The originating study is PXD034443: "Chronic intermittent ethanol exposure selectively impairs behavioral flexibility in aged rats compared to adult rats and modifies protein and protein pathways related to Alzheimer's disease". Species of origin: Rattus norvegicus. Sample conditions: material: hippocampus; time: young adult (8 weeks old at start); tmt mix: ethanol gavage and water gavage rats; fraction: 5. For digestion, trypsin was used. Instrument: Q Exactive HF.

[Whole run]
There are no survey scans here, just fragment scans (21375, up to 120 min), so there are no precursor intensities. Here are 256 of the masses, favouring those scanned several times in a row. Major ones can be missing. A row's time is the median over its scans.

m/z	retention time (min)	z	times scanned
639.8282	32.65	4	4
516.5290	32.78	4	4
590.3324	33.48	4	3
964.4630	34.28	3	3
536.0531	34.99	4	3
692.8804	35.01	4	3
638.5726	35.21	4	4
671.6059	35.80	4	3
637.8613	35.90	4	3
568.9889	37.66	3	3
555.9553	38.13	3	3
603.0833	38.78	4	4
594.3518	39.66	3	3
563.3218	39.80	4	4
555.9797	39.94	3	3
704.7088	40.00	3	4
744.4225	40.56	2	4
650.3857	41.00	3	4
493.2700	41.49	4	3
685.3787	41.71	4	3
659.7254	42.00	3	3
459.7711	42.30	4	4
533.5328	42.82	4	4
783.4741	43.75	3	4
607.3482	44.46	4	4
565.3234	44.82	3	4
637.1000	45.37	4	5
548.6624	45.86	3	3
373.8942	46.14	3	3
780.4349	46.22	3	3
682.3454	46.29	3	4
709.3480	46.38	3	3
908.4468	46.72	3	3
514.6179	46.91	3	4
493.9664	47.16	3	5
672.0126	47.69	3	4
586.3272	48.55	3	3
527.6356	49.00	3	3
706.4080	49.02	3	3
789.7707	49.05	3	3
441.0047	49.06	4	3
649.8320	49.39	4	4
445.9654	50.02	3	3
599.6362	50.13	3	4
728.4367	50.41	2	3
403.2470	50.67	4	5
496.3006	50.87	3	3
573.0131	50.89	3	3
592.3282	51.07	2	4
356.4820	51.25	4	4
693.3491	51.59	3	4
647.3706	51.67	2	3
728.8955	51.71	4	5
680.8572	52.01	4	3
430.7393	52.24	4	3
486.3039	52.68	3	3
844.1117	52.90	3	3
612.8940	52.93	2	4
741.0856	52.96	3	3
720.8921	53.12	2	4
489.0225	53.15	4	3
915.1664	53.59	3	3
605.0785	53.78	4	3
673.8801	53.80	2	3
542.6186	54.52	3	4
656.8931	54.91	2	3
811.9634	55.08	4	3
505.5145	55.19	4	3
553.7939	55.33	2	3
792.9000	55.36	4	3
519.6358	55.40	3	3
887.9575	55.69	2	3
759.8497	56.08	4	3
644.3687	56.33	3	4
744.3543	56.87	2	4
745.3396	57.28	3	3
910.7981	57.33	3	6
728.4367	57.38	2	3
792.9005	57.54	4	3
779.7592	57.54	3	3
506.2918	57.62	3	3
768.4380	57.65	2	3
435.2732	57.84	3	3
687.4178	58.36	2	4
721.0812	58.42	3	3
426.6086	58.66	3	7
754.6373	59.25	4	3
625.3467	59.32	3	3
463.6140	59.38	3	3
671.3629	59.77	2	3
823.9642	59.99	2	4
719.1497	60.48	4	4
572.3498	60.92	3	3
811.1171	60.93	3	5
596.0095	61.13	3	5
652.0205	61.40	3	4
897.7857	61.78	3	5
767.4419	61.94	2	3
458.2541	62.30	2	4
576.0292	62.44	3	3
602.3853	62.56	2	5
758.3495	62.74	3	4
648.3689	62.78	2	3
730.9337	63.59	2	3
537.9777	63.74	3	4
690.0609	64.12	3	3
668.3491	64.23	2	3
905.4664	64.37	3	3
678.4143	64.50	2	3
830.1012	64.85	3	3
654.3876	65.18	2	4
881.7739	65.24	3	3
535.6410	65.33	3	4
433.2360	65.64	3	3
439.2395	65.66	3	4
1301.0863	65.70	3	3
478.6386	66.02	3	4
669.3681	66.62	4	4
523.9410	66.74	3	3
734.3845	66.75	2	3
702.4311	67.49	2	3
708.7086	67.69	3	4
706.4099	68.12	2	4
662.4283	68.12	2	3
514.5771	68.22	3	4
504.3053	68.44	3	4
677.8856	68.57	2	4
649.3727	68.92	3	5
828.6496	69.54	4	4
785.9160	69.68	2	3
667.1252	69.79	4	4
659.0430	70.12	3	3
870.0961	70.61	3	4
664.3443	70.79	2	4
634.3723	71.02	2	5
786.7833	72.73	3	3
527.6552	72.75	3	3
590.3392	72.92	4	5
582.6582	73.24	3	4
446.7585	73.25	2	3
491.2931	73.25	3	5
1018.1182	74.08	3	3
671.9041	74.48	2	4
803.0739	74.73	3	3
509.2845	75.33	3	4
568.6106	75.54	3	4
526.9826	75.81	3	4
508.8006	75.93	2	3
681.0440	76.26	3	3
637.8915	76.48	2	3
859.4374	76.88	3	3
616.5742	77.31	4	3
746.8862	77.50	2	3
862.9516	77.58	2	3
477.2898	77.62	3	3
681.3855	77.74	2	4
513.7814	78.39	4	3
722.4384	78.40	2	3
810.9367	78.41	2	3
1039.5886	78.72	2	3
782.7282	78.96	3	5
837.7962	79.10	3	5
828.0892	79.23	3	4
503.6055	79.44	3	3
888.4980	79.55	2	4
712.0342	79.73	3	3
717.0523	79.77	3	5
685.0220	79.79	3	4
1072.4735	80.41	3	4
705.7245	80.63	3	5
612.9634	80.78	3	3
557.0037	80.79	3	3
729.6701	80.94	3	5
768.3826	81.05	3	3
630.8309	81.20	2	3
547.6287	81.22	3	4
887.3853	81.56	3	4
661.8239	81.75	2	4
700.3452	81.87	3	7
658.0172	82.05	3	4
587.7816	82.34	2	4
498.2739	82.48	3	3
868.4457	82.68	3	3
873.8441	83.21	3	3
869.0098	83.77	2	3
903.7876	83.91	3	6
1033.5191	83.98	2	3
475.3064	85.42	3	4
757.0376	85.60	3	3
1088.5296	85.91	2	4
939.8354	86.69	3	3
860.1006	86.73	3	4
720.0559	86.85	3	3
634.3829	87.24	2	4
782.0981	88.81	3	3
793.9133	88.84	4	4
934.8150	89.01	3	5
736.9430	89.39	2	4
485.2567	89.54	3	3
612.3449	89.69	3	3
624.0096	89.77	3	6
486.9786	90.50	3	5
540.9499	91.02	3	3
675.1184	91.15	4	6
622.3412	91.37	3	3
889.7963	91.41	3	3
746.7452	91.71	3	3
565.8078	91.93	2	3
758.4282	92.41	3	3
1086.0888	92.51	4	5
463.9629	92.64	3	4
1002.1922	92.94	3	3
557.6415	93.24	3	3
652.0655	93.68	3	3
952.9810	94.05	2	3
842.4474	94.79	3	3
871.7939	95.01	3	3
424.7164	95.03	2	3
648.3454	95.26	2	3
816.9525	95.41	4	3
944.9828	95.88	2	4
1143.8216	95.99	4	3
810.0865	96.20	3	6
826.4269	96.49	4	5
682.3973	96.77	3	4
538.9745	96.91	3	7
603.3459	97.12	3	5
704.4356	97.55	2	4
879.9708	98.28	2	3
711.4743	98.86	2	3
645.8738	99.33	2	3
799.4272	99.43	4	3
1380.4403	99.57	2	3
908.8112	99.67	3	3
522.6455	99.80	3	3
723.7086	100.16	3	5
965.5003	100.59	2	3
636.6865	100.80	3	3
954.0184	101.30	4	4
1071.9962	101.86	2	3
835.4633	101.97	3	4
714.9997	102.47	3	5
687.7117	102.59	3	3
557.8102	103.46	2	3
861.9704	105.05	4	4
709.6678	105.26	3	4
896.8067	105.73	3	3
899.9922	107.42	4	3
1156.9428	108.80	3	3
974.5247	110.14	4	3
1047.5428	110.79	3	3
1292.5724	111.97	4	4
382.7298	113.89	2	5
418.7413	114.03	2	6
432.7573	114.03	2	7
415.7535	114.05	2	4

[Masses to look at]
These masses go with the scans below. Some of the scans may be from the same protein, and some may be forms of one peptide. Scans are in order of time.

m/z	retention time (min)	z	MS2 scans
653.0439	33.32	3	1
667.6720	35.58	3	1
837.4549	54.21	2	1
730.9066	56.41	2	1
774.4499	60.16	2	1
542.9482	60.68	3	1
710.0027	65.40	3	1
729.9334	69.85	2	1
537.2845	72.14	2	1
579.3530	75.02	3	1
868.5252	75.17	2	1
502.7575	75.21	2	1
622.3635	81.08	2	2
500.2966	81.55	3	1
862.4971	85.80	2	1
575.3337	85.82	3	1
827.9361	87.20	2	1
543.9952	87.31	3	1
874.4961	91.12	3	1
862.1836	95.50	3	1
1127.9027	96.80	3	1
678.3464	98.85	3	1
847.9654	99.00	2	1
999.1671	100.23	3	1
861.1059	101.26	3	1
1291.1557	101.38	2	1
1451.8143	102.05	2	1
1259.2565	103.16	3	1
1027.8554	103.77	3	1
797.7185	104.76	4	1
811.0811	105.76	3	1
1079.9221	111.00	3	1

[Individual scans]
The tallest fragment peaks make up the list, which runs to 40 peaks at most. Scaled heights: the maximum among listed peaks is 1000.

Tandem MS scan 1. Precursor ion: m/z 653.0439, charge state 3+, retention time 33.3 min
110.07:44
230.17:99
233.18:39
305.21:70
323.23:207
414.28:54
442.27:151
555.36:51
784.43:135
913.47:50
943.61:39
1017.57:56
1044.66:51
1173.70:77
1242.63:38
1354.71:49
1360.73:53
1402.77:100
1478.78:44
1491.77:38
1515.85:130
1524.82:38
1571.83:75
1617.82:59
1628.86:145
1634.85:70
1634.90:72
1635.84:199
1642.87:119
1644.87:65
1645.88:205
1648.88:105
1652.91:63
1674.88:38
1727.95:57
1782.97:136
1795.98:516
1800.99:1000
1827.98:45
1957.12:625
Assignment: none found

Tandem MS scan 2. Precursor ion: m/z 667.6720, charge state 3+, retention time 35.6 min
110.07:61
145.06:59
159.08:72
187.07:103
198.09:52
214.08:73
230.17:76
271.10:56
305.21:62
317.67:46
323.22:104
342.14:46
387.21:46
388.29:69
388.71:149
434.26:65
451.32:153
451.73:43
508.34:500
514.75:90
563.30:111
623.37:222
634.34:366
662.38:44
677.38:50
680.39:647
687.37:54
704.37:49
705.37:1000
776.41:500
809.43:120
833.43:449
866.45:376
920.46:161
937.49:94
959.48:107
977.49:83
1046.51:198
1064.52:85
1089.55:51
Assignment: [TMTpro]-EEAAAGSGSAGEGDGK[TMTpro]
Chance of being right: 0.99
Source protein: 26S proteasome non-ATPase regulatory subunit 3 (Psmd3, A6HIT6)
Identified fragments:
m/z 145.06: int(GS)
m/z 159.08: int(SA)
m/z 187.07: int(GE)
m/z 305.21: whole tag
m/z 434.26: b1
m/z 451.32: y1
m/z 508.34: y2
m/z 563.30: b2
m/z 623.37: y3
m/z 634.34: b3
m/z 662.38: y4-18
m/z 677.38: a4
m/z 680.39: y4
m/z 687.37: b4-18
m/z 705.37: b4
m/z 776.41: b5
m/z 809.43: y5
m/z 833.43: b6
m/z 866.45: y6
m/z 920.46: b7
m/z 937.49: y7
m/z 959.48: b8-18
m/z 977.49: b8
m/z 1046.51: b9-18
m/z 1064.52: b9

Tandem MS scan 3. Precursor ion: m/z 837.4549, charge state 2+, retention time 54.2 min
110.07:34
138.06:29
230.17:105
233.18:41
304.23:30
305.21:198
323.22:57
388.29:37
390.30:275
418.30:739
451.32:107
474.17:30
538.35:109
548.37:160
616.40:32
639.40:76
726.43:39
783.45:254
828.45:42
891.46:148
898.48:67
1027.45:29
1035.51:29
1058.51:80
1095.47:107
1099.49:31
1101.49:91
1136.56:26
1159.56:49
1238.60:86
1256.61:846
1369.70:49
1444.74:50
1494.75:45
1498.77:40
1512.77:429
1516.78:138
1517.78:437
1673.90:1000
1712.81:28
Assignment: [TMTpro]-LPTC[Carbamidomethyl]DGSTSK[TMTpro]
Chance of being right: 0.99
Source protein: RCR-type E3 ubiquitin transferase (Mycbp2, A0A8I6A2N3)
Identified fragments:
m/z 305.21: whole tag
m/z 390.30: a1
m/z 418.30: b1
m/z 451.32: y1
m/z 474.17: int(PTC[Carbamidomethyl]D)
m/z 538.35: y2
m/z 616.40: b3
m/z 639.40: y3
m/z 726.43: y4
m/z 783.45: y5
m/z 828.45: precursor-18^2
m/z 891.46: b5
m/z 898.48: y6
m/z 1035.51: b7
m/z 1058.51: y7
m/z 1136.56: b8
m/z 1159.56: y8
m/z 1238.60: y9-18
m/z 1256.61: y9
m/z 1673.90: precursor

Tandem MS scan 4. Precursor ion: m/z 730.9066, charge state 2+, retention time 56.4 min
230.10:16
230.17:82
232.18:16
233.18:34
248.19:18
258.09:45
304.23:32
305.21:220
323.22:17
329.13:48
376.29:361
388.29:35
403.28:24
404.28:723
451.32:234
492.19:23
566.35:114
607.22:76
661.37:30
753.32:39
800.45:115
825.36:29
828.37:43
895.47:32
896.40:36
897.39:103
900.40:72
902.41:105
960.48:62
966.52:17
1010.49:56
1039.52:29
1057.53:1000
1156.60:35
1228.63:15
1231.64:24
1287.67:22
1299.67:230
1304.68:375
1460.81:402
Assignment: [TMTpro]-VPC[Carbamidomethyl]AYDK[TMTpro]
Chance of being right: 0.99
Source protein: Crk-like protein (Crkl, Q5U2U2)
Identified fragments:
m/z 230.10: int(PC[Carbamidomethyl]-28)
m/z 258.09: int(PC[Carbamidomethyl])
m/z 305.21: whole tag
m/z 329.13: int(PC[Carbamidomethyl]A)
m/z 376.29: a1
m/z 404.28: b1
m/z 451.32: y1
m/z 492.19: int(PC[Carbamidomethyl]AY)
m/z 566.35: y2
m/z 607.22: int(PC[Carbamidomethyl]AYD)
m/z 661.37: b3
m/z 800.45: y4
m/z 895.47: b5
m/z 960.48: y5
m/z 1010.49: b6
m/z 1039.52: y6-18
m/z 1057.53: y6
m/z 1460.81: precursor

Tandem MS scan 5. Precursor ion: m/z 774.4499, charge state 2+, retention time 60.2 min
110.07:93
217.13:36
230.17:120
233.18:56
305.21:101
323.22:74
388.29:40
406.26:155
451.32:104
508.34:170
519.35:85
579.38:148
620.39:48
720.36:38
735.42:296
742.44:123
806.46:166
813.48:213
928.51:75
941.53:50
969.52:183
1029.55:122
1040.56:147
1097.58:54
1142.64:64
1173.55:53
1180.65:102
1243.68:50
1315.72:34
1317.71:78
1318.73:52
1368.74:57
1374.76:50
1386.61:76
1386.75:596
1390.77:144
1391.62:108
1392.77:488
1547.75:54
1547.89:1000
Assignment: [TMTpro]-TITDAYAGK[TMTpro]
Chance of being right: 0.99
Source protein: Ciliary neurotrophic factor receptor subunit alpha (Cntfr, Q08406)
Identified fragments:
m/z 305.21: whole tag
m/z 406.26: b1
m/z 451.32: y1
m/z 508.34: y2
m/z 519.35: b2
m/z 579.38: y3
m/z 620.39: b3
m/z 735.42: b4
m/z 742.44: y4
m/z 806.46: b5
m/z 813.48: y5
m/z 928.51: y6
m/z 941.53: a6
m/z 969.52: b6
m/z 1029.55: y7
m/z 1040.56: b7
m/z 1097.58: b8
m/z 1142.64: y8
m/z 1547.89: precursor

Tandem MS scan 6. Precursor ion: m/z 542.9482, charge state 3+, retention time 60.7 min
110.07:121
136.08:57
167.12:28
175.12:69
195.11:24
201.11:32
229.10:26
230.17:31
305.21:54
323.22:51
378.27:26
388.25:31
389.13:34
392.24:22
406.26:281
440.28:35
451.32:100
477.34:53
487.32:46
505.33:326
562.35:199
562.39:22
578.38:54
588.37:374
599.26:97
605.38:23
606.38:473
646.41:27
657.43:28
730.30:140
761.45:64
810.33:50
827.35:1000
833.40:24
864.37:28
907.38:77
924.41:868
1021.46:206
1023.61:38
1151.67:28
Assignment: [TMTpro]-TVTPPPMC[Carbamidomethyl]TYR
Chance of being right: 0.99
Source protein: Elongator complex protein 1 (Elp1, Q8VHU4)
Identified fragments:
m/z 136.08: immonium Y
m/z 167.12: int(PP-28)
m/z 175.12: y1
m/z 195.11: int(PP)
m/z 201.11: int(PM-28)
m/z 229.10: int(PM)
m/z 305.21: whole tag
m/z 378.27: a1
m/z 389.13: int(PMC[Carbamidomethyl])
m/z 406.26: b1
m/z 477.34: a2
m/z 487.32: b2-18
m/z 505.33: b2
m/z 578.38: a3
m/z 588.37: b3-18
m/z 599.26: y4
m/z 606.38: b3
m/z 730.30: y5
m/z 810.33: y6-17
m/z 827.35: y6
m/z 907.38: y7-17
m/z 924.41: y7
m/z 1021.46: y8

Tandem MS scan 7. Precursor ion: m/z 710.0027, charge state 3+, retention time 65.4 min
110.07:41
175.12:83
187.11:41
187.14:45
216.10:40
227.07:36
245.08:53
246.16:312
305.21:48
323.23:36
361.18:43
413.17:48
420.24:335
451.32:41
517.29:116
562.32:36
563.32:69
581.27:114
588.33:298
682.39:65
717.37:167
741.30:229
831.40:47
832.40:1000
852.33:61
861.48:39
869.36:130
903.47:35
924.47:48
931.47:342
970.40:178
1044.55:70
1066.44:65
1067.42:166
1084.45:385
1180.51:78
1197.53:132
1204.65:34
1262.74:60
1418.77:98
Assignment: [TMTpro]-DPAEDVINTQC[Carbamidomethyl]GYDAR
Chance of being right: 0.99
Source protein: Tetraspanin-5 (Tspan5, Q68VK5)
Identified fragments:
m/z 175.12: y1
m/z 216.10: int(NT)
m/z 227.07: int(ED-18)
m/z 245.08: int(ED)
m/z 246.16: y2
m/z 305.21: whole tag
m/z 361.18: y3
m/z 413.17: int(PAED)
m/z 420.24: b1
m/z 517.29: b2
m/z 581.27: y5
m/z 588.33: b3
m/z 717.37: b4
m/z 741.30: y6
m/z 832.40: b5
m/z 852.33: y7-17
m/z 869.36: y7
m/z 903.47: a6
m/z 931.47: b6
m/z 970.40: y8
m/z 1044.55: b7
m/z 1066.44: y9-18
m/z 1067.42: y9-17
m/z 1084.45: y9
m/z 1180.51: y10-17
m/z 1197.53: y10

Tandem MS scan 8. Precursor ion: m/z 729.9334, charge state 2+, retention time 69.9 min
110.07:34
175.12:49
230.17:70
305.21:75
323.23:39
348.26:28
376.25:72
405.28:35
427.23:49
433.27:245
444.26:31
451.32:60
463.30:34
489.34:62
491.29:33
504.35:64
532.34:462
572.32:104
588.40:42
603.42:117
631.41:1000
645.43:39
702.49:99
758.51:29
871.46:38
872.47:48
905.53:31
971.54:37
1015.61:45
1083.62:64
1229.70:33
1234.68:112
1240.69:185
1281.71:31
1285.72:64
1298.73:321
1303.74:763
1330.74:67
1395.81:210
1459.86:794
Assignment: [TMTpro]-ALVGLEGAPATR
Chance of being right: 0.90
Source protein: Transmembrane protein 151B (Tmem151b, D3ZQW5)
Identified fragments:
m/z 175.12: y1
m/z 305.21: whole tag
m/z 348.26: a1
m/z 376.25: b1
m/z 427.23: y4-17
m/z 444.26: y4
m/z 489.34: b2
m/z 572.32: y6
m/z 588.40: b3
m/z 645.43: b4
m/z 758.51: b5
m/z 871.46: y9
m/z 1015.61: b8
m/z 1083.62: y11

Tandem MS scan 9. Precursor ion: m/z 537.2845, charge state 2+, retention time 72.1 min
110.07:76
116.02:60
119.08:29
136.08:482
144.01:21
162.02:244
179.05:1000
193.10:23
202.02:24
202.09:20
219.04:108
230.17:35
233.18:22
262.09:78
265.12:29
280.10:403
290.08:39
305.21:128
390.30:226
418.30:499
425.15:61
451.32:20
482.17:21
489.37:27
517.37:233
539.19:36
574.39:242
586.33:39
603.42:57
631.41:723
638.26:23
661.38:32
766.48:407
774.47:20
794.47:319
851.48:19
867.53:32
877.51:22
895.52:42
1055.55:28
Assignment: [TMTpro]-YINVGM[Oxidation]G
Chance of being right: 0.70
Other candidates: [TMTpro]-IYNVGM[Oxidation]G, probability 0.10
Source protein: Antisense paternally expressed gene 3 (Apeg3, A0A8I5ZY71), if the peptide is right
Identified fragments, assuming the first:
m/z 136.08: immonium Y
m/z 262.09: y3-18
m/z 280.10: y3
m/z 305.21: whole tag
m/z 766.48: a4
m/z 794.47: b4
m/z 851.48: b5

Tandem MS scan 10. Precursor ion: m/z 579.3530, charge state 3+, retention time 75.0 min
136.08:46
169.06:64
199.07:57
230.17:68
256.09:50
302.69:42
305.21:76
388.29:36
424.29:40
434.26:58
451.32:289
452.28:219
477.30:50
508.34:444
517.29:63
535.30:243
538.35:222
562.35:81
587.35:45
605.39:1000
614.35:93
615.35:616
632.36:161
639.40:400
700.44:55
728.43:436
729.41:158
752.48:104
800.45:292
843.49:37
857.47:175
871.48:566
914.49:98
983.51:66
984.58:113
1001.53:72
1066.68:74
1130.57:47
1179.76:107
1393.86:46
Assignment: [TMTpro]-ETPPAALITSK[TMTpro]
Chance of being right: 0.99
Source protein: Protein PRRC2A (Prrc2a, Q6MG48)
Identified fragments:
m/z 305.21: whole tag
m/z 434.26: b1
m/z 451.32: y1
m/z 517.29: b2-18
m/z 535.30: b2
m/z 538.35: y2
m/z 614.35: b3-18
m/z 632.36: b3
m/z 639.40: y3
m/z 729.41: b4
m/z 752.48: y4
m/z 800.45: b5
m/z 843.49: a6
m/z 871.48: b6
Likely interfering peptide: [TMTpro]-FYIEGSEPGK[TMTpro], charge 3, m/z 578.99; its peaks: y2 508.34, y3 605.39, b2 615.35, b3 728.43, b4 857.47, b5 914.49, b6 1001.53, b7 1130.57

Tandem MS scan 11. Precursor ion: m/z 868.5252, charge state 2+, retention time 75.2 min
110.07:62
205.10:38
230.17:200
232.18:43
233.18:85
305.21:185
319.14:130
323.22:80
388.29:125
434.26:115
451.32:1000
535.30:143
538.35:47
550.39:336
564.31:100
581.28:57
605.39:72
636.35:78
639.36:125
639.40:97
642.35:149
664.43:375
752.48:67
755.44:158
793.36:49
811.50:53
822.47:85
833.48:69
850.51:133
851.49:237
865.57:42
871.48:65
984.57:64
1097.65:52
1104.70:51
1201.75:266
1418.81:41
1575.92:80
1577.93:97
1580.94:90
Same neutral mass as scan 10, at another charge and at about the same time. Recurring here: that scan's b1, b2, b6, y1, y2, y3 and y4.
Assignment: [TMTpro]-ETPPAALITSK[TMTpro]
Chance of being right: 0.99
Source protein: Protein PRRC2A (Prrc2a, Q6MG48)
Identified fragments:
m/z 305.21: whole tag
m/z 434.26: b1
m/z 451.32: y1
m/z 535.30: b2
m/z 538.35: y2
m/z 639.40: y3
m/z 752.48: y4
m/z 865.57: y5
m/z 871.48: b6
m/z 984.57: b7
m/z 1097.65: b8
m/z 1104.70: y8
m/z 1201.75: y9

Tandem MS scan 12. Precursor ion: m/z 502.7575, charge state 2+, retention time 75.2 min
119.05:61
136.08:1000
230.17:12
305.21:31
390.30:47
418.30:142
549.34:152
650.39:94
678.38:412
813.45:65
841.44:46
Assignment: no peptide assigned

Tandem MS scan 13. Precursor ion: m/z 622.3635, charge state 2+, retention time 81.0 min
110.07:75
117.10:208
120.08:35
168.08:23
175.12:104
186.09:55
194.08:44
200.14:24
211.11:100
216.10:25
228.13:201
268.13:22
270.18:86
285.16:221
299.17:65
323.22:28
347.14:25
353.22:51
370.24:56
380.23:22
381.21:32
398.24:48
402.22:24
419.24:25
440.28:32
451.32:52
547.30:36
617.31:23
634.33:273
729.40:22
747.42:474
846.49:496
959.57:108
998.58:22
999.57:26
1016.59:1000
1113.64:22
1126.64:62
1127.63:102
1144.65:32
Assignment: VQGLVISQMLR
Chance of being right: 0.99
Source protein: Vacuolar protein sorting-associated protein 51 homolog (Vps51, A6HZC7)
Identified fragments:
m/z 175.12: y1
m/z 186.09: int(QG)
m/z 200.14: a2
m/z 211.11: b2-17
m/z 216.10: int(SQ)
m/z 228.13: b2
m/z 268.13: b3-17
m/z 285.16: b3
m/z 299.17: int(QGL)
m/z 347.14: int(SQM)
m/z 370.24: a4
m/z 380.23: b4-18
m/z 381.21: b4-17
m/z 398.24: b4
m/z 402.22: y3-17
m/z 419.24: y3
m/z 547.30: y4
m/z 617.31: y5-17
m/z 634.33: y5
m/z 729.40: y6-18
m/z 747.42: y6
m/z 846.49: y7
m/z 959.57: y8
m/z 998.58: y9-18
m/z 999.57: y9-17
m/z 1016.59: y9
m/z 1126.64: y10-18
m/z 1127.63: y10-17
m/z 1144.65: y10

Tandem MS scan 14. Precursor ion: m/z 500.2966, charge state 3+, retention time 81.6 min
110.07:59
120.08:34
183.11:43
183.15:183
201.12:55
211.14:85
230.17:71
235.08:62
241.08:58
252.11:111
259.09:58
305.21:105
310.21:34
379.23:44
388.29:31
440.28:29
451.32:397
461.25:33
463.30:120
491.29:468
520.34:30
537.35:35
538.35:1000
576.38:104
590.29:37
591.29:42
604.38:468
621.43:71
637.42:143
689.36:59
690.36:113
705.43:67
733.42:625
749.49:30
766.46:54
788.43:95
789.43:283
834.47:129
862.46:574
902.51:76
Assignment: [TMTpro]-WLEEVSK[TMTpro]
Chance of being right: 0.99
Source protein: Protein numb homolog (Numb, Q2LC84)
Identified fragments:
m/z 241.08: int(EE-18)
m/z 259.09: int(EE)
m/z 305.21: whole tag
m/z 451.32: y1
m/z 463.30: a1
m/z 491.29: b1
m/z 520.34: y2-18
m/z 538.35: y2
m/z 576.38: a2
m/z 604.38: b2
m/z 637.42: y3
m/z 705.43: a3
m/z 733.42: b3
m/z 766.46: y4
m/z 834.47: a4
m/z 862.46: b4

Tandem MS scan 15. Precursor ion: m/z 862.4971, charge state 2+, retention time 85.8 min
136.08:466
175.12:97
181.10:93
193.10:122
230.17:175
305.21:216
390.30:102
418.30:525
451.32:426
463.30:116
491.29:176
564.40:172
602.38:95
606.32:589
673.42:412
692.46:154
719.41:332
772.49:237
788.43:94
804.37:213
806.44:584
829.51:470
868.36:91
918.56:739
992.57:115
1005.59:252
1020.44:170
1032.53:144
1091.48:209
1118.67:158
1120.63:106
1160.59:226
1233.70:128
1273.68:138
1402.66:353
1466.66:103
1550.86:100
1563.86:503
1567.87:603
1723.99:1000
Assignment: [TMTpro]-WDLSPEQIK[TMTpro]
Chance of being right: 0.99
Source protein: Neurolysin, mitochondrial (Nln, P42676)
Identified fragments:
m/z 305.21: whole tag
m/z 451.32: y1
m/z 463.30: a1
m/z 491.29: b1
m/z 564.40: y2
m/z 606.32: b2
m/z 692.46: y3
m/z 719.41: b3
m/z 788.43: b4-18
m/z 806.44: b4
m/z 918.56: y5
m/z 1005.59: y6
m/z 1032.53: b6
m/z 1118.67: y7
m/z 1160.59: b7
m/z 1233.70: y8
m/z 1273.68: b8
m/z 1723.99: precursor

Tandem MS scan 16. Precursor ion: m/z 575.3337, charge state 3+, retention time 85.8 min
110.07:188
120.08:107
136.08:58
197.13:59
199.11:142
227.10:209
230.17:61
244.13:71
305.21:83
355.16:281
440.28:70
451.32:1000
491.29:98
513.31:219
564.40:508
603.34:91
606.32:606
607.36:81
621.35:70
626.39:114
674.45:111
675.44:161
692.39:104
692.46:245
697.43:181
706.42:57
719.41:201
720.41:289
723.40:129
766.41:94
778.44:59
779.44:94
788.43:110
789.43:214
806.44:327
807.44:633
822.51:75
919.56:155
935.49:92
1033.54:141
Same neutral mass as scan 15, in a different charge state and at about the same time. Recurring here: scan 15's b1, b2, b3, b4, y1, y2 and y3.
Assignment: [TMTpro]-WDLSPEQIK[TMTpro]
Chance of being right: 0.99
Source protein: Neurolysin, mitochondrial (Nln, P42676)
Identified fragments:
m/z 199.11: int(PE-28)
m/z 227.10: int(PE)
m/z 305.21: whole tag
m/z 355.16: int(PEQ)
m/z 451.32: y1
m/z 491.29: b1
m/z 564.40: y2
m/z 606.32: b2
m/z 674.45: y3-18
m/z 675.44: y3-17
m/z 692.46: y3
m/z 719.41: b3
m/z 778.44: a4
m/z 788.43: b4-18
m/z 806.44: b4

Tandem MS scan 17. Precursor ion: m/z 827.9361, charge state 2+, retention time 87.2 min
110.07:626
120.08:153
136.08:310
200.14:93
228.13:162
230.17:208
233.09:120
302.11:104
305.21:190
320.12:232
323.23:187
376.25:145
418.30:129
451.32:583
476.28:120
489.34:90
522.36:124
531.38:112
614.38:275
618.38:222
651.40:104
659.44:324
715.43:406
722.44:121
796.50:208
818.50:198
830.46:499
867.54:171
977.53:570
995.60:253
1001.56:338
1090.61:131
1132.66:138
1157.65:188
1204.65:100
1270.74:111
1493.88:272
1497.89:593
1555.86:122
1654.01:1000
Assignment: YSSLNLFDTYK[TMTpro]
Chance of being right: 0.99
Source protein: Protein PRRC2A (Prrc2a, Q6MG48)
Identified fragments:
m/z 120.08: immonium F
m/z 136.08: immonium Y
m/z 233.09: b2-18
m/z 305.21: whole tag
m/z 320.12: b3-18
m/z 451.32: y1
m/z 614.38: y2
m/z 715.43: y3
m/z 830.46: y4
m/z 977.53: y5
m/z 1090.61: y6
m/z 1204.65: y7

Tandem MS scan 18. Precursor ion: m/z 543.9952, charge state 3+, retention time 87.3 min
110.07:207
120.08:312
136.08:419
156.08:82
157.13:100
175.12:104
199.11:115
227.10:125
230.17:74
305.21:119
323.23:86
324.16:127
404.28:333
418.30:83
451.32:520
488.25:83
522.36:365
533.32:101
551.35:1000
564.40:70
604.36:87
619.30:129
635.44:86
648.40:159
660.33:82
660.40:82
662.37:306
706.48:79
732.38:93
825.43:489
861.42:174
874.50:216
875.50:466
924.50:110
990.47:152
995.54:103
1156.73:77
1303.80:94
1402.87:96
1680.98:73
Assignment: [TMTpro]-LDEYVAIAK[TMTpro]
Chance of being right: 0.99
Source protein: Rcor3 protein (Rcor3, B5DFE7)
Identified fragments:
m/z 136.08: immonium Y
m/z 305.21: whole tag
m/z 418.30: b1
m/z 451.32: y1
m/z 522.36: y2
m/z 533.32: b2
m/z 635.44: y3
m/z 662.37: b3
m/z 706.48: y4
m/z 825.43: b4
m/z 924.50: b5
m/z 995.54: b6

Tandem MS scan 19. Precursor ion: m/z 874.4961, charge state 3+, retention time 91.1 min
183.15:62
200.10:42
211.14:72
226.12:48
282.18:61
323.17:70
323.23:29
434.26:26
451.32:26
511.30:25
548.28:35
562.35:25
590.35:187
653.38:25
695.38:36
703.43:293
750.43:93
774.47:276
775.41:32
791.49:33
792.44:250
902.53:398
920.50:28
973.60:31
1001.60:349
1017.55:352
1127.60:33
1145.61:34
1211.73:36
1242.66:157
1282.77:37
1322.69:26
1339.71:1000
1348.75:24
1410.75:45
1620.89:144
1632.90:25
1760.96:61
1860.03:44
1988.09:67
Assignment: [TMTpro]-EGVLAQVPLAPPQPGAPPSPAPAR
Chance of being right: 0.99
Source protein: Protein PRRC2A (Prrc2a, Q6MG48)
Identified fragments:
m/z 183.15: int(PL-28)
m/z 200.10: int(AQ)
m/z 211.14: int(PL)
m/z 226.12: int(PQ)
m/z 282.18: int(PLA)
m/z 323.17: int(PPQ)
m/z 434.26: b1
m/z 511.30: y5
m/z 548.28: int(PPQPGA)
m/z 562.35: a3
m/z 590.35: b3
m/z 695.38: y7
m/z 703.43: b4
m/z 774.47: b5
m/z 775.41: y8-17
m/z 792.44: y8
m/z 902.53: b6
m/z 920.50: y10
m/z 973.60: a7
m/z 1001.60: b7
m/z 1017.55: y11
m/z 1127.60: y12-18
m/z 1145.61: y12
m/z 1211.73: b9
m/z 1242.66: y13
m/z 1282.77: b10
m/z 1322.69: y14-17
m/z 1339.71: y14
m/z 1410.75: y15
m/z 1620.89: y17

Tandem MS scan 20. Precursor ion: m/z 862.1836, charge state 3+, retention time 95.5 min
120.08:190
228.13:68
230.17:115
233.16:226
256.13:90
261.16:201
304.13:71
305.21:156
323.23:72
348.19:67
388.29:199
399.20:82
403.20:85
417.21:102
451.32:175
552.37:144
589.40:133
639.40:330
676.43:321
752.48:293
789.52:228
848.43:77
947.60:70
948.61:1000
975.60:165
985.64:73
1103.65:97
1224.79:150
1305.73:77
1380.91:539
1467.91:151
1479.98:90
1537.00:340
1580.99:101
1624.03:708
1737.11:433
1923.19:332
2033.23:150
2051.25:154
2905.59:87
Assignment: IFSSVQWLSGVK[TMTpro]PVLSTK[TMTpro]
Chance of being right: 0.99
Source protein: (E3-independent) E2 ubiquitin-conjugating enzyme (Ube2o, A0A8I6A0W6)
Identified fragments:
m/z 120.08: immonium F
m/z 228.13: int(VQ)
m/z 233.16: a2
m/z 261.16: b2
m/z 305.21: whole tag
m/z 348.19: b3
m/z 417.21: b4-18
m/z 451.32: y1
m/z 552.37: y2
m/z 589.40: int(GVK[TMTpro])
m/z 639.40: y3
m/z 676.43: int(SGVK[TMTpro])
m/z 752.48: y4
m/z 848.43: b7
m/z 948.61: y6
m/z 1380.91: y7
m/z 1479.98: y8
m/z 1537.00: y9
m/z 1624.03: y10
m/z 1737.11: y11
m/z 1923.19: y12
m/z 2033.23: y13-18
m/z 2051.25: y13

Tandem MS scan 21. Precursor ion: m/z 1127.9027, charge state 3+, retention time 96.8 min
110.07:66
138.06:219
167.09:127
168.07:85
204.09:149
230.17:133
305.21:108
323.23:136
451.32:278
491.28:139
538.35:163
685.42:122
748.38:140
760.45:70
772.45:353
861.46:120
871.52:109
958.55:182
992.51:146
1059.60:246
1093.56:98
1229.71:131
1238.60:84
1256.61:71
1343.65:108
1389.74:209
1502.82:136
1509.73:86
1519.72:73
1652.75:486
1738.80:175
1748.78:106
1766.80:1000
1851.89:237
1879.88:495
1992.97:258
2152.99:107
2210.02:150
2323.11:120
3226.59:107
Assignment: [TMTpro]-ADQELMTYSH[Carbamidomethyl]DNIIC[Carbamidomethyl]GITSVSFSK[TMTpro]
Chance of being right: 0.70
Source protein: Guanine nucleotide-binding protein G(I)/G(S)/G(T) subunit beta-1 (Gnb1, P54311), if the peptide is right
Identified fragments:
m/z 110.07: immonium H
m/z 305.21: whole tag
m/z 451.32: y1
m/z 491.28: b2
m/z 538.35: y2
m/z 685.42: y3
m/z 748.38: b4
m/z 772.45: y4
m/z 861.46: b5
m/z 871.52: y5
m/z 958.55: y6
m/z 992.51: b6
m/z 1059.60: y7
m/z 1093.56: b7
m/z 1229.71: y9
m/z 1238.60: b8-18
m/z 1256.61: b8
m/z 1343.65: b9
m/z 1389.74: y10
m/z 1502.82: y11
m/z 1519.72: b10-18
m/z 1652.75: b11
m/z 1738.80: a12
m/z 1748.78: b12-18
m/z 1766.80: b12
m/z 1851.89: a13
m/z 1879.88: b13
m/z 1992.97: b14
m/z 2152.99: b15
m/z 2210.02: b16
m/z 2323.11: b17

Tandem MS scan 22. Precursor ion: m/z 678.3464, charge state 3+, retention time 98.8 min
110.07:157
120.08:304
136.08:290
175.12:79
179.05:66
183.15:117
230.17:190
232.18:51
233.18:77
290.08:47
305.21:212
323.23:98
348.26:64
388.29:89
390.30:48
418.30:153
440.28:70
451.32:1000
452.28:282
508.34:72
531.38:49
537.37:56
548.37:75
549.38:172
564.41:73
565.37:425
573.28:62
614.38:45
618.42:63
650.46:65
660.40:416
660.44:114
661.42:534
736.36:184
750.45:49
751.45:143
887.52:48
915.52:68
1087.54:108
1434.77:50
Assignment: [TMTpro]-MEGNPIC[Carbamidomethyl]IQIPWDR
Chance of being right: 0.90
Source protein: Cryptochrome-2 (Cry2, Q923I8)
Identified fragments:
m/z 175.12: y1
m/z 305.21: whole tag
m/z 573.28: y4
m/z 736.36: b4
m/z 1087.54: y8

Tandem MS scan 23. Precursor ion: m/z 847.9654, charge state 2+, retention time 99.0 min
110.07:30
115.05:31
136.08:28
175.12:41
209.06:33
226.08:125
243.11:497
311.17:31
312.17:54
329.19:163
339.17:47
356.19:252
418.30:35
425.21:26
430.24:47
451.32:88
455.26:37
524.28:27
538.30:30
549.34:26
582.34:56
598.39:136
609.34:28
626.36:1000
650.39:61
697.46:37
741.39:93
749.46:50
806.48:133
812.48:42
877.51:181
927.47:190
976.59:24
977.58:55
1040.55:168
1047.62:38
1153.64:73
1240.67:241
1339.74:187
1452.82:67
Assignment: NQIVSLLWDPVTPGR
Chance of being right: 0.99
Source protein: Elongator complex protein 1 (Elp1, Q8VHU4)
Identified fragments:
m/z 175.12: y1
m/z 226.08: b2-17
m/z 243.11: b2
m/z 312.17: y3-17
m/z 329.19: y3
m/z 339.17: b3-17
m/z 356.19: b3
m/z 430.24: y4
m/z 455.26: b4
m/z 524.28: b5-18
m/z 609.34: y6-17
m/z 626.36: y6
m/z 741.39: y7
m/z 927.47: y8
m/z 1040.55: y9
m/z 1153.64: y10
m/z 1240.67: y11
m/z 1339.74: y12
m/z 1452.82: y13

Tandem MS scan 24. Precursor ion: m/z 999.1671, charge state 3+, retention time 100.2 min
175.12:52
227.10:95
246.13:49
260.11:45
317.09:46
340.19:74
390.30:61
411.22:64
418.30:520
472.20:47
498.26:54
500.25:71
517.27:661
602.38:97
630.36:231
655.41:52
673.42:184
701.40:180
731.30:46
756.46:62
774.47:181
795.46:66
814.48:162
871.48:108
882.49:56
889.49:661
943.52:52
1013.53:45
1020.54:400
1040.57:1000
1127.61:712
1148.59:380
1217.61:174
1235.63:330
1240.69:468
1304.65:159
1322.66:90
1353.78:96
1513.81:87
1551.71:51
Assignment: [TMTpro]-LPSATDMQSSC[Carbamidomethyl]C[Carbamidomethyl]ILSPELALPTGSR
Chance of being right: 0.99
Source protein: RCR-type E3 ubiquitin transferase (Mycbp2, A0A8I6A2N3)
Identified fragments:
m/z 175.12: y1
m/z 227.10: int(PE)
m/z 260.11: int(MQ)
m/z 340.19: int(PEL)
m/z 390.30: a1
m/z 411.22: int(PELA)
m/z 418.30: b1
m/z 472.20: int(PSATD)
m/z 500.25: y5-17
m/z 517.27: y5
m/z 602.38: b3
m/z 630.36: y6
m/z 655.41: b4-18
m/z 673.42: b4
m/z 701.40: y7
m/z 756.46: b5-18
m/z 774.47: b5
m/z 814.48: y8
m/z 871.48: b6-18
m/z 889.49: b6
m/z 943.52: y9
m/z 1020.54: b7
m/z 1040.57: y10
m/z 1127.61: y11
m/z 1148.59: b8
m/z 1217.61: b9-18
m/z 1235.63: b9
m/z 1240.69: y12
m/z 1304.65: b10-18
m/z 1322.66: b10
m/z 1353.78: y13
m/z 1513.81: y14

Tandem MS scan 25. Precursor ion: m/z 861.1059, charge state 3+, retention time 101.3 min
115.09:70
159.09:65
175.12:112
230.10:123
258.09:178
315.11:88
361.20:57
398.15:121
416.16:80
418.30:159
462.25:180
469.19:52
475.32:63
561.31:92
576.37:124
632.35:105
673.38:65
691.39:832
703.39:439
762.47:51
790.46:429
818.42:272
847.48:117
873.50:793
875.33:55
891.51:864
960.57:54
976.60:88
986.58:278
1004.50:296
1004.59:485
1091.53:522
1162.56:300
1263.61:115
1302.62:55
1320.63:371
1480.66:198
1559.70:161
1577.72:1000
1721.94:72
Assignment: [TMTpro]-LGTDVTLPC[Carbamidomethyl]GTASWDAAVTWR
Chance of being right: 0.99
Source protein: Ciliary neurotrophic factor receptor subunit alpha (Cntfr, Q08406)
Identified fragments:
m/z 159.09: immonium W
m/z 175.12: y1
m/z 230.10: int(PC[Carbamidomethyl]-28)
m/z 258.09: int(PC[Carbamidomethyl])
m/z 315.11: int(PC[Carbamidomethyl]G)
m/z 361.20: y2
m/z 416.16: int(PC[Carbamidomethyl]GT)
m/z 418.30: b1
m/z 462.25: y3
m/z 475.32: b2
m/z 561.31: y4
m/z 576.37: b3
m/z 632.35: y5
m/z 673.38: b4-18
m/z 691.39: b4
m/z 703.39: y6
m/z 762.47: a5
m/z 790.46: b5
m/z 818.42: y7
m/z 873.50: b6-18
m/z 891.51: b6
m/z 976.60: a7
m/z 986.58: b7-18
m/z 1004.50: y8
m/z 1004.59: b7
m/z 1091.53: y9
m/z 1162.56: y10
m/z 1263.61: y11
m/z 1302.62: y12-18
m/z 1320.63: y12
m/z 1480.66: y13
m/z 1559.70: y14-18
m/z 1577.72: y14

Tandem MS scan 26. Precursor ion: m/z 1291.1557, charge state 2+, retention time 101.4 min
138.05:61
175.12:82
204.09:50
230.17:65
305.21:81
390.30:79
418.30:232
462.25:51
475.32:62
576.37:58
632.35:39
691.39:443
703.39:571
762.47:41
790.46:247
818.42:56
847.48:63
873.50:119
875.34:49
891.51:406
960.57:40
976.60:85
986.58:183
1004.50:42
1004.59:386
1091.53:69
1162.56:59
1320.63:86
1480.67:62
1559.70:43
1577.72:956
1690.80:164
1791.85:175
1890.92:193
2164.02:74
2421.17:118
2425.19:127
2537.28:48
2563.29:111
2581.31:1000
Same neutral mass as scan 25, at another charge and at about the same time. Recurring here: that scan's y6, y7, y8, y9, y10, y12, y13 and y14.
Assignment: [TMTpro]-LGTDVTLPC[Carbamidomethyl]GTASWDAAVTWR
Chance of being right: 0.99
Source protein: Ciliary neurotrophic factor receptor subunit alpha (Cntfr, Q08406)
Identified fragments:
m/z 175.12: y1
m/z 305.21: whole tag
m/z 390.30: a1
m/z 418.30: b1
m/z 462.25: y3
m/z 475.32: b2
m/z 576.37: b3
m/z 632.35: y5
m/z 691.39: b4
m/z 703.39: y6
m/z 762.47: a5
m/z 790.46: b5
m/z 818.42: y7
m/z 873.50: b6-18
m/z 891.51: b6
m/z 976.60: a7
m/z 986.58: b7-18
m/z 1004.50: y8
m/z 1004.59: b7
m/z 1091.53: y9
m/z 1162.56: y10
m/z 1320.63: y12
m/z 1480.67: y13
m/z 1559.70: y14-18
m/z 1577.72: y14
m/z 1690.80: y15
m/z 1791.85: y16
m/z 1890.92: y17
m/z 2164.02: y20
m/z 2581.31: precursor

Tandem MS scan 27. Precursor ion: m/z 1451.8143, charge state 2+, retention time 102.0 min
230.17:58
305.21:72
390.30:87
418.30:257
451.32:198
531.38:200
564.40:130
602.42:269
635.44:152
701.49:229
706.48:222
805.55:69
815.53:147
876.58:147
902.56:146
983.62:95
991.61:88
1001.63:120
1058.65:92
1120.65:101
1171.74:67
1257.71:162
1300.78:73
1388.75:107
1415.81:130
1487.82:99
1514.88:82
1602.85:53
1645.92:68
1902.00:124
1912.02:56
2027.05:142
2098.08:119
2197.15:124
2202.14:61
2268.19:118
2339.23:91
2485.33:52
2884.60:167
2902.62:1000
Assignment: [TMTpro]-ILAVNSVGLEDVMHEDAVAALK[TMTpro]
Chance of being right: 0.99
Source protein: Disks large homolog 4 (Dlg4, P31016)
Identified fragments:
m/z 305.21: whole tag
m/z 390.30: a1
m/z 418.30: b1
m/z 451.32: y1
m/z 531.38: b2
m/z 564.40: y2
m/z 602.42: b3
m/z 635.44: y3
m/z 701.49: b4
m/z 706.48: y4
m/z 805.55: y5
m/z 815.53: b5
m/z 876.58: y6
m/z 902.56: b6
m/z 983.62: b7-18
m/z 991.61: y7
m/z 1001.63: b7
m/z 1058.65: b8
m/z 1120.65: y8
m/z 1171.74: b9
m/z 1257.71: y9
m/z 1300.78: b10
m/z 1388.75: y10
m/z 1415.81: b11
m/z 1487.82: y11
m/z 1514.88: b12
m/z 1602.85: y12
m/z 1645.92: b13
m/z 1902.00: y15
m/z 1912.02: b15
m/z 2027.05: b16
m/z 2098.08: b17
m/z 2197.15: b18
m/z 2202.14: y18
m/z 2268.19: b19
m/z 2339.23: b20
m/z 2485.33: y21
m/z 2902.62: precursor

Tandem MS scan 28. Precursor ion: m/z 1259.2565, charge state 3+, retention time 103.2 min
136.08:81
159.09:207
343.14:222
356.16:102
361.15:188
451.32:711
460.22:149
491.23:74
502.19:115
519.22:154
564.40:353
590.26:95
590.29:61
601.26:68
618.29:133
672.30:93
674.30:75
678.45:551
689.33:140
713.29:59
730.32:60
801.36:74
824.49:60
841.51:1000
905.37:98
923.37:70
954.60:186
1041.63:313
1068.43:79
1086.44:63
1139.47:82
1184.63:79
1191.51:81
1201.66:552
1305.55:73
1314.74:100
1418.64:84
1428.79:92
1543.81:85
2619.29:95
Assignment: SSWVMTC[Carbamidomethyl]AYAPSGNYVAC[Carbamidomethyl]GGLDNIC[Carbamidomethyl]SIYNLK[TMTpro]
Chance of being right: 0.99
Source protein: Guanine nucleotide-binding protein G(I)/G(S)/G(T) subunit beta-1 (Gnb1, P54311) (or a close relative)
Identified fragments:
m/z 136.08: immonium Y
m/z 159.09: immonium W
m/z 343.14: b3-18
m/z 356.16: int(PSGN)
m/z 361.15: b3
m/z 451.32: y1
m/z 460.22: b4
m/z 519.22: int(PSGNY)
m/z 564.40: y2
m/z 618.29: int(PSGNYV)
m/z 674.30: b6-18
m/z 678.45: y3
m/z 824.49: y4-17
m/z 841.51: y4
m/z 905.37: b8-18
m/z 923.37: b8
m/z 954.60: y5
m/z 1041.63: y6
m/z 1068.43: b9-18
m/z 1086.44: b9
m/z 1139.47: b10-18
m/z 1184.63: y7-17
m/z 1201.66: y7
m/z 1314.74: y8
m/z 1428.79: y9
m/z 1543.81: y10
m/z 2619.29: y21

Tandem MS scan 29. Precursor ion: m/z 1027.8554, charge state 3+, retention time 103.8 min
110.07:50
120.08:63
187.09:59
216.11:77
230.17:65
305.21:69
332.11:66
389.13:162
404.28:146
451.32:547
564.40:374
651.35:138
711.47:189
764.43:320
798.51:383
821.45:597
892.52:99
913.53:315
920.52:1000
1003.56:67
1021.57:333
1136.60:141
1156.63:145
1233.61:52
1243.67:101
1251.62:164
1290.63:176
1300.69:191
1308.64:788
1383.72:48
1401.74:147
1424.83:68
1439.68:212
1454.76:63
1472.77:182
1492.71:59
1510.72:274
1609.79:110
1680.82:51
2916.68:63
Assignment: [TMTpro]-VSC[Carbamidomethyl]LGVTDDGMAVATGSWD[Carbamidomethyl]SFLK[TMTpro]
Chance of being right: 0.30
Source protein: Guanine nucleotide-binding protein G(I)/G(S)/G(T) subunit beta-1 (Gnb1, P54311) (or a close relative), if the peptide is right
Identified fragments:
m/z 120.08: immonium F
m/z 305.21: whole tag
m/z 332.11: int(TDD)
m/z 389.13: int(TDDG)
m/z 404.28: b1
m/z 451.32: y1
m/z 564.40: y2
m/z 651.35: b3
m/z 711.47: y3
m/z 764.43: b4
m/z 798.51: y4
m/z 821.45: b5
m/z 892.52: a6
m/z 920.52: b6
m/z 1003.56: b7-18
m/z 1021.57: b7
m/z 1136.60: b8
m/z 1156.63: y6
m/z 1233.61: b9-18
m/z 1243.67: y7
m/z 1251.62: b9
m/z 1290.63: b10-18
m/z 1300.69: y8
m/z 1308.64: b10
m/z 1383.72: y9-18
m/z 1401.74: y9
m/z 1439.68: b11
m/z 1454.76: y10-18
m/z 1472.77: y10
m/z 1492.71: b12-18
m/z 1510.72: b12
m/z 1609.79: b13
m/z 1680.82: b14

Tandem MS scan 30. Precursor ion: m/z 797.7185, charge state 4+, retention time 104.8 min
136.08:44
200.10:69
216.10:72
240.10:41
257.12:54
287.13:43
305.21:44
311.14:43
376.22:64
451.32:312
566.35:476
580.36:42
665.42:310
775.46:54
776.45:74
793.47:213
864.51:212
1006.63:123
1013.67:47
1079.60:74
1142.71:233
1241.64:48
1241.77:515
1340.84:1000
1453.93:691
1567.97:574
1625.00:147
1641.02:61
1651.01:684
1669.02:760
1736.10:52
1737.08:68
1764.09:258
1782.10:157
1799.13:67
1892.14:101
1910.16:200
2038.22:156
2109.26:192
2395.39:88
Assignment: [TMTpro]-K[TMTpro]YLEVVLNTLQQASQAQVDK[TMTpro]
Chance of being right: 0.99
Source protein: Importin subunit beta-1 (Kpnb1, P52296)
Identified fragments:
m/z 136.08: immonium Y
m/z 200.10: int(QA)
m/z 216.10: int(NT)
m/z 257.12: int(QQ)
m/z 287.13: int(QAS)
m/z 305.21: whole tag
m/z 451.32: y1
m/z 566.35: y2
m/z 665.42: y3
m/z 775.46: y4-18
m/z 776.45: y4-17
m/z 793.47: y4
m/z 864.51: y5
m/z 1013.67: b3
m/z 1079.60: y7
m/z 1142.71: b4
m/z 1241.77: b5
m/z 1340.84: b6
m/z 1453.93: b7
m/z 1567.97: b8
m/z 1641.02: a9
m/z 1651.01: b9-18
m/z 1669.02: b9
m/z 1764.09: b10-18
m/z 1782.10: b10
m/z 1892.14: b11-18
m/z 1910.16: b11
m/z 2038.22: b12
m/z 2109.26: b13
m/z 2395.39: b16

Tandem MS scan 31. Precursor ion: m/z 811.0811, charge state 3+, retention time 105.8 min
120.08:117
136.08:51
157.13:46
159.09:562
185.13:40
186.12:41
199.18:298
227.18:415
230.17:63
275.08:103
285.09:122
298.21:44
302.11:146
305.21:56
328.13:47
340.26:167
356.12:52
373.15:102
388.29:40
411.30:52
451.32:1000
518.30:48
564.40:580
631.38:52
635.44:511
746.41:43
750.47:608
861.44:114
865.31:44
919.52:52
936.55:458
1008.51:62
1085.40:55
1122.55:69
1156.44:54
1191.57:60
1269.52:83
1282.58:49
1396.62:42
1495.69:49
Assignment: LLLAGYDDFNC[Carbamidomethyl]NVWDALK[TMTpro]
Chance of being right: 0.99
Source protein: Guanine nucleotide-binding protein G(I)/G(S)/G(T) subunit beta-1 (Gnb1, P54311)
Identified fragments:
m/z 120.08: immonium F
m/z 136.08: immonium Y
m/z 157.13: int(LA-28)
m/z 159.09: immonium W
m/z 185.13: int(LA)
m/z 199.18: a2
m/z 227.18: b2
m/z 275.08: int(NC[Carbamidomethyl])
m/z 298.21: int(LLA)
m/z 302.11: int(WD)
m/z 305.21: whole tag
m/z 340.26: b3
m/z 373.15: int(WDA)
m/z 411.30: b4
m/z 451.32: y1
m/z 564.40: y2
m/z 631.38: b6
m/z 635.44: y3
m/z 746.41: b7
m/z 750.47: y4
m/z 861.44: b8
m/z 919.52: y5-17
m/z 936.55: y5
m/z 1008.51: b9
m/z 1122.55: b10
m/z 1282.58: b11
m/z 1396.62: b12
m/z 1495.69: b13

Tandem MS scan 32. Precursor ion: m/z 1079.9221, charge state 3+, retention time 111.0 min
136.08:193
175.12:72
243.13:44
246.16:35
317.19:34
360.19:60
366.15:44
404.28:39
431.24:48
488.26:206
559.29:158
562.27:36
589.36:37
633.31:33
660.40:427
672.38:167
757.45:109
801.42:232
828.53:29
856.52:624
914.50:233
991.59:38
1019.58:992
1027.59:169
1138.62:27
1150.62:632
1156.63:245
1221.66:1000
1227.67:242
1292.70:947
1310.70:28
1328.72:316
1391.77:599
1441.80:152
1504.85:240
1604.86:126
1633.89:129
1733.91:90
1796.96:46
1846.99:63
Assignment: [TMTpro]-VGAGAPVYMAAVLEYLTAEILELAGNAAR
Chance of being right: 0.99
Source protein: Core Histone H2A/H2B/H3 domain-containing protein (A0ABK0LRD2)
Identified fragments:
m/z 136.08: immonium Y
m/z 175.12: y1
m/z 243.13: int(LE)
m/z 246.16: y2
m/z 317.19: y3
m/z 360.19: int(PVY)
m/z 366.15: int(YMA)
m/z 404.28: b1
m/z 431.24: y4
m/z 488.26: y5
m/z 559.29: y6
m/z 562.27: int(PVYMA)
m/z 589.36: b4
m/z 633.31: int(PVYMAA)
m/z 660.40: b5
m/z 672.38: y7
m/z 757.45: b6
m/z 801.42: y8
m/z 828.53: a7
m/z 856.52: b7
m/z 914.50: y9
m/z 991.59: a8
m/z 1019.58: b8
m/z 1027.59: y10
m/z 1138.62: y11-18
m/z 1150.62: b9
m/z 1156.63: y11
m/z 1221.66: b10
m/z 1227.67: y12
m/z 1292.70: b11
m/z 1310.70: y13-18
m/z 1328.72: y13
m/z 1391.77: b12
m/z 1441.80: y14
m/z 1504.85: b13
m/z 1604.86: y15
m/z 1633.89: b14
m/z 1733.91: y16
m/z 1796.96: b15
m/z 1846.99: y17

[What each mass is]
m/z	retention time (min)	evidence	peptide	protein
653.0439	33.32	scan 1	unlabelled	-
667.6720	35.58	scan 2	[TMTpro]-EEAAAGSGSAGEGDGK[TMTpro]	Psmd3
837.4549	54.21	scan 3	[TMTpro]-LPTC[Carbamidomethyl]DGSTSK[TMTpro]	Mycbp2
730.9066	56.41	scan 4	[TMTpro]-VPC[Carbamidomethyl]AYDK[TMTpro]	Crkl
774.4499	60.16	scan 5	[TMTpro]-TITDAYAGK[TMTpro]	Cntfr
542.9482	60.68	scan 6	[TMTpro]-TVTPPPMC[Carbamidomethyl]TYR	Elp1
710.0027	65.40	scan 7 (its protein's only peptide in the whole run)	[TMTpro]-DPAEDVINTQC[Carbamidomethyl]GYDAR	Tspan5 (rests on one peptide)
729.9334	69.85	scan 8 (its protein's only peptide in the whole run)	[TMTpro]-ALVGLEGAPATR	Tmem151b (rests on one peptide)
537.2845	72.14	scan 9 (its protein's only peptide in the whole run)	[TMTpro]-YINVGM[Oxidation]G (uncertain)	Apeg3, if the peptide is right (rests on one peptide)
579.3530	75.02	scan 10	[TMTpro]-ETPPAALITSK[TMTpro]	Prrc2a
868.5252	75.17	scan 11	[TMTpro]-ETPPAALITSK[TMTpro]	Prrc2a
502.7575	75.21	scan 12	unlabelled	-
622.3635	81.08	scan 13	VQGLVISQMLR	Vps51
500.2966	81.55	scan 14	[TMTpro]-WLEEVSK[TMTpro]	Numb
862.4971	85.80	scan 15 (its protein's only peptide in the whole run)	[TMTpro]-WDLSPEQIK[TMTpro]	Nln (rests on one peptide)
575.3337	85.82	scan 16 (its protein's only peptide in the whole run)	[TMTpro]-WDLSPEQIK[TMTpro]	Nln (rests on one peptide)
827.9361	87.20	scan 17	YSSLNLFDTYK[TMTpro]	Prrc2a
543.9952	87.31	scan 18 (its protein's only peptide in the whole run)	[TMTpro]-LDEYVAIAK[TMTpro]	Rcor3 (rests on one peptide)
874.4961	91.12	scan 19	[TMTpro]-EGVLAQVPLAPPQPGAPPSPAPAR	Prrc2a
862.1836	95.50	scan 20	IFSSVQWLSGVK[TMTpro]PVLSTK[TMTpro]	Ube2o
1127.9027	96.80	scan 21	[TMTpro]-ADQELMTYSH[Carbamidomethyl]DNIIC[Carbamidomethyl]GITSVSFSK[TMTpro] (uncertain)	Gnb1, if the peptide is right
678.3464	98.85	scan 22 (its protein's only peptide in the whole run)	[TMTpro]-MEGNPIC[Carbamidomethyl]IQIPWDR	Cry2 (rests on one peptide)
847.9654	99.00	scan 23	NQIVSLLWDPVTPGR	Elp1
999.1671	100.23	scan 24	[TMTpro]-LPSATDMQSSC[Carbamidomethyl]C[Carbamidomethyl]ILSPELALPTGSR	Mycbp2
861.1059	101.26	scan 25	[TMTpro]-LGTDVTLPC[Carbamidomethyl]GTASWDAAVTWR	Cntfr
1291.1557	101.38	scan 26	[TMTpro]-LGTDVTLPC[Carbamidomethyl]GTASWDAAVTWR	Cntfr
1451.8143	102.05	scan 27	[TMTpro]-ILAVNSVGLEDVMHEDAVAALK[TMTpro]	Dlg4
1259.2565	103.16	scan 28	SSWVMTC[Carbamidomethyl]AYAPSGNYVAC[Carbamidomethyl]GGLDNIC[Carbamidomethyl]SIYNLK[TMTpro]	Gnb1 (or a close relative)
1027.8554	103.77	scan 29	[TMTpro]-VSC[Carbamidomethyl]LGVTDDGMAVATGSWD[Carbamidomethyl]SFLK[TMTpro] (only a guess)	Gnb1 (or a close relative), if the peptide is right
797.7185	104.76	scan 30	[TMTpro]-K[TMTpro]YLEVVLNTLQQASQAQVDK[TMTpro]	Kpnb1
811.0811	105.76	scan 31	LLLAGYDDFNC[Carbamidomethyl]NVWDALK[TMTpro]	Gnb1
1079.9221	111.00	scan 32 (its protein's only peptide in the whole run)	[TMTpro]-VGAGAPVYMAAVLEYLTAEILELAGNAAR	Core Histone H2A/H2B/H3 domain-containing protein (A0ABK0LRD2) (rests on one peptide)

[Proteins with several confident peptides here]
- Scans 3 and 24: 2 peptides of RCR-type E3 ubiquitin transferase (Mycbp2, A0A8I6A2N3). These scans cover residues 1275-1299 and 1502-1511 of its 4865 residues.
- Scans 5, 25 and 26: 2 peptides of Ciliary neurotrophic factor receptor subunit alpha (Cntfr, Q08406). These scans cover residues 38-58 and 266-274 of its 372 residues.
- Scans 6 and 23: 2 peptides of Elongator complex protein 1 (Elp1, Q8VHU4). These scans cover residues 344-358 and 407-417 of its 1331 residues.
- Scans 10, 11, 17 and 19: 3 peptides of Protein PRRC2A (Prrc2a, Q6MG48). These scans cover residues 17-27, 1132-1155 and 1340-1350 of its 2161 residues.
- Scans 28 and 31: 2 peptides of Guanine nucleotide-binding protein G(I)/G(S)/G(T) subunit beta-1 (Gnb1, P54311). These scans cover residues 97-127 and 284-301 of its 340 residues. 1 of the peptides could also come from a close relative. Scans 21 and 29 may belong here too.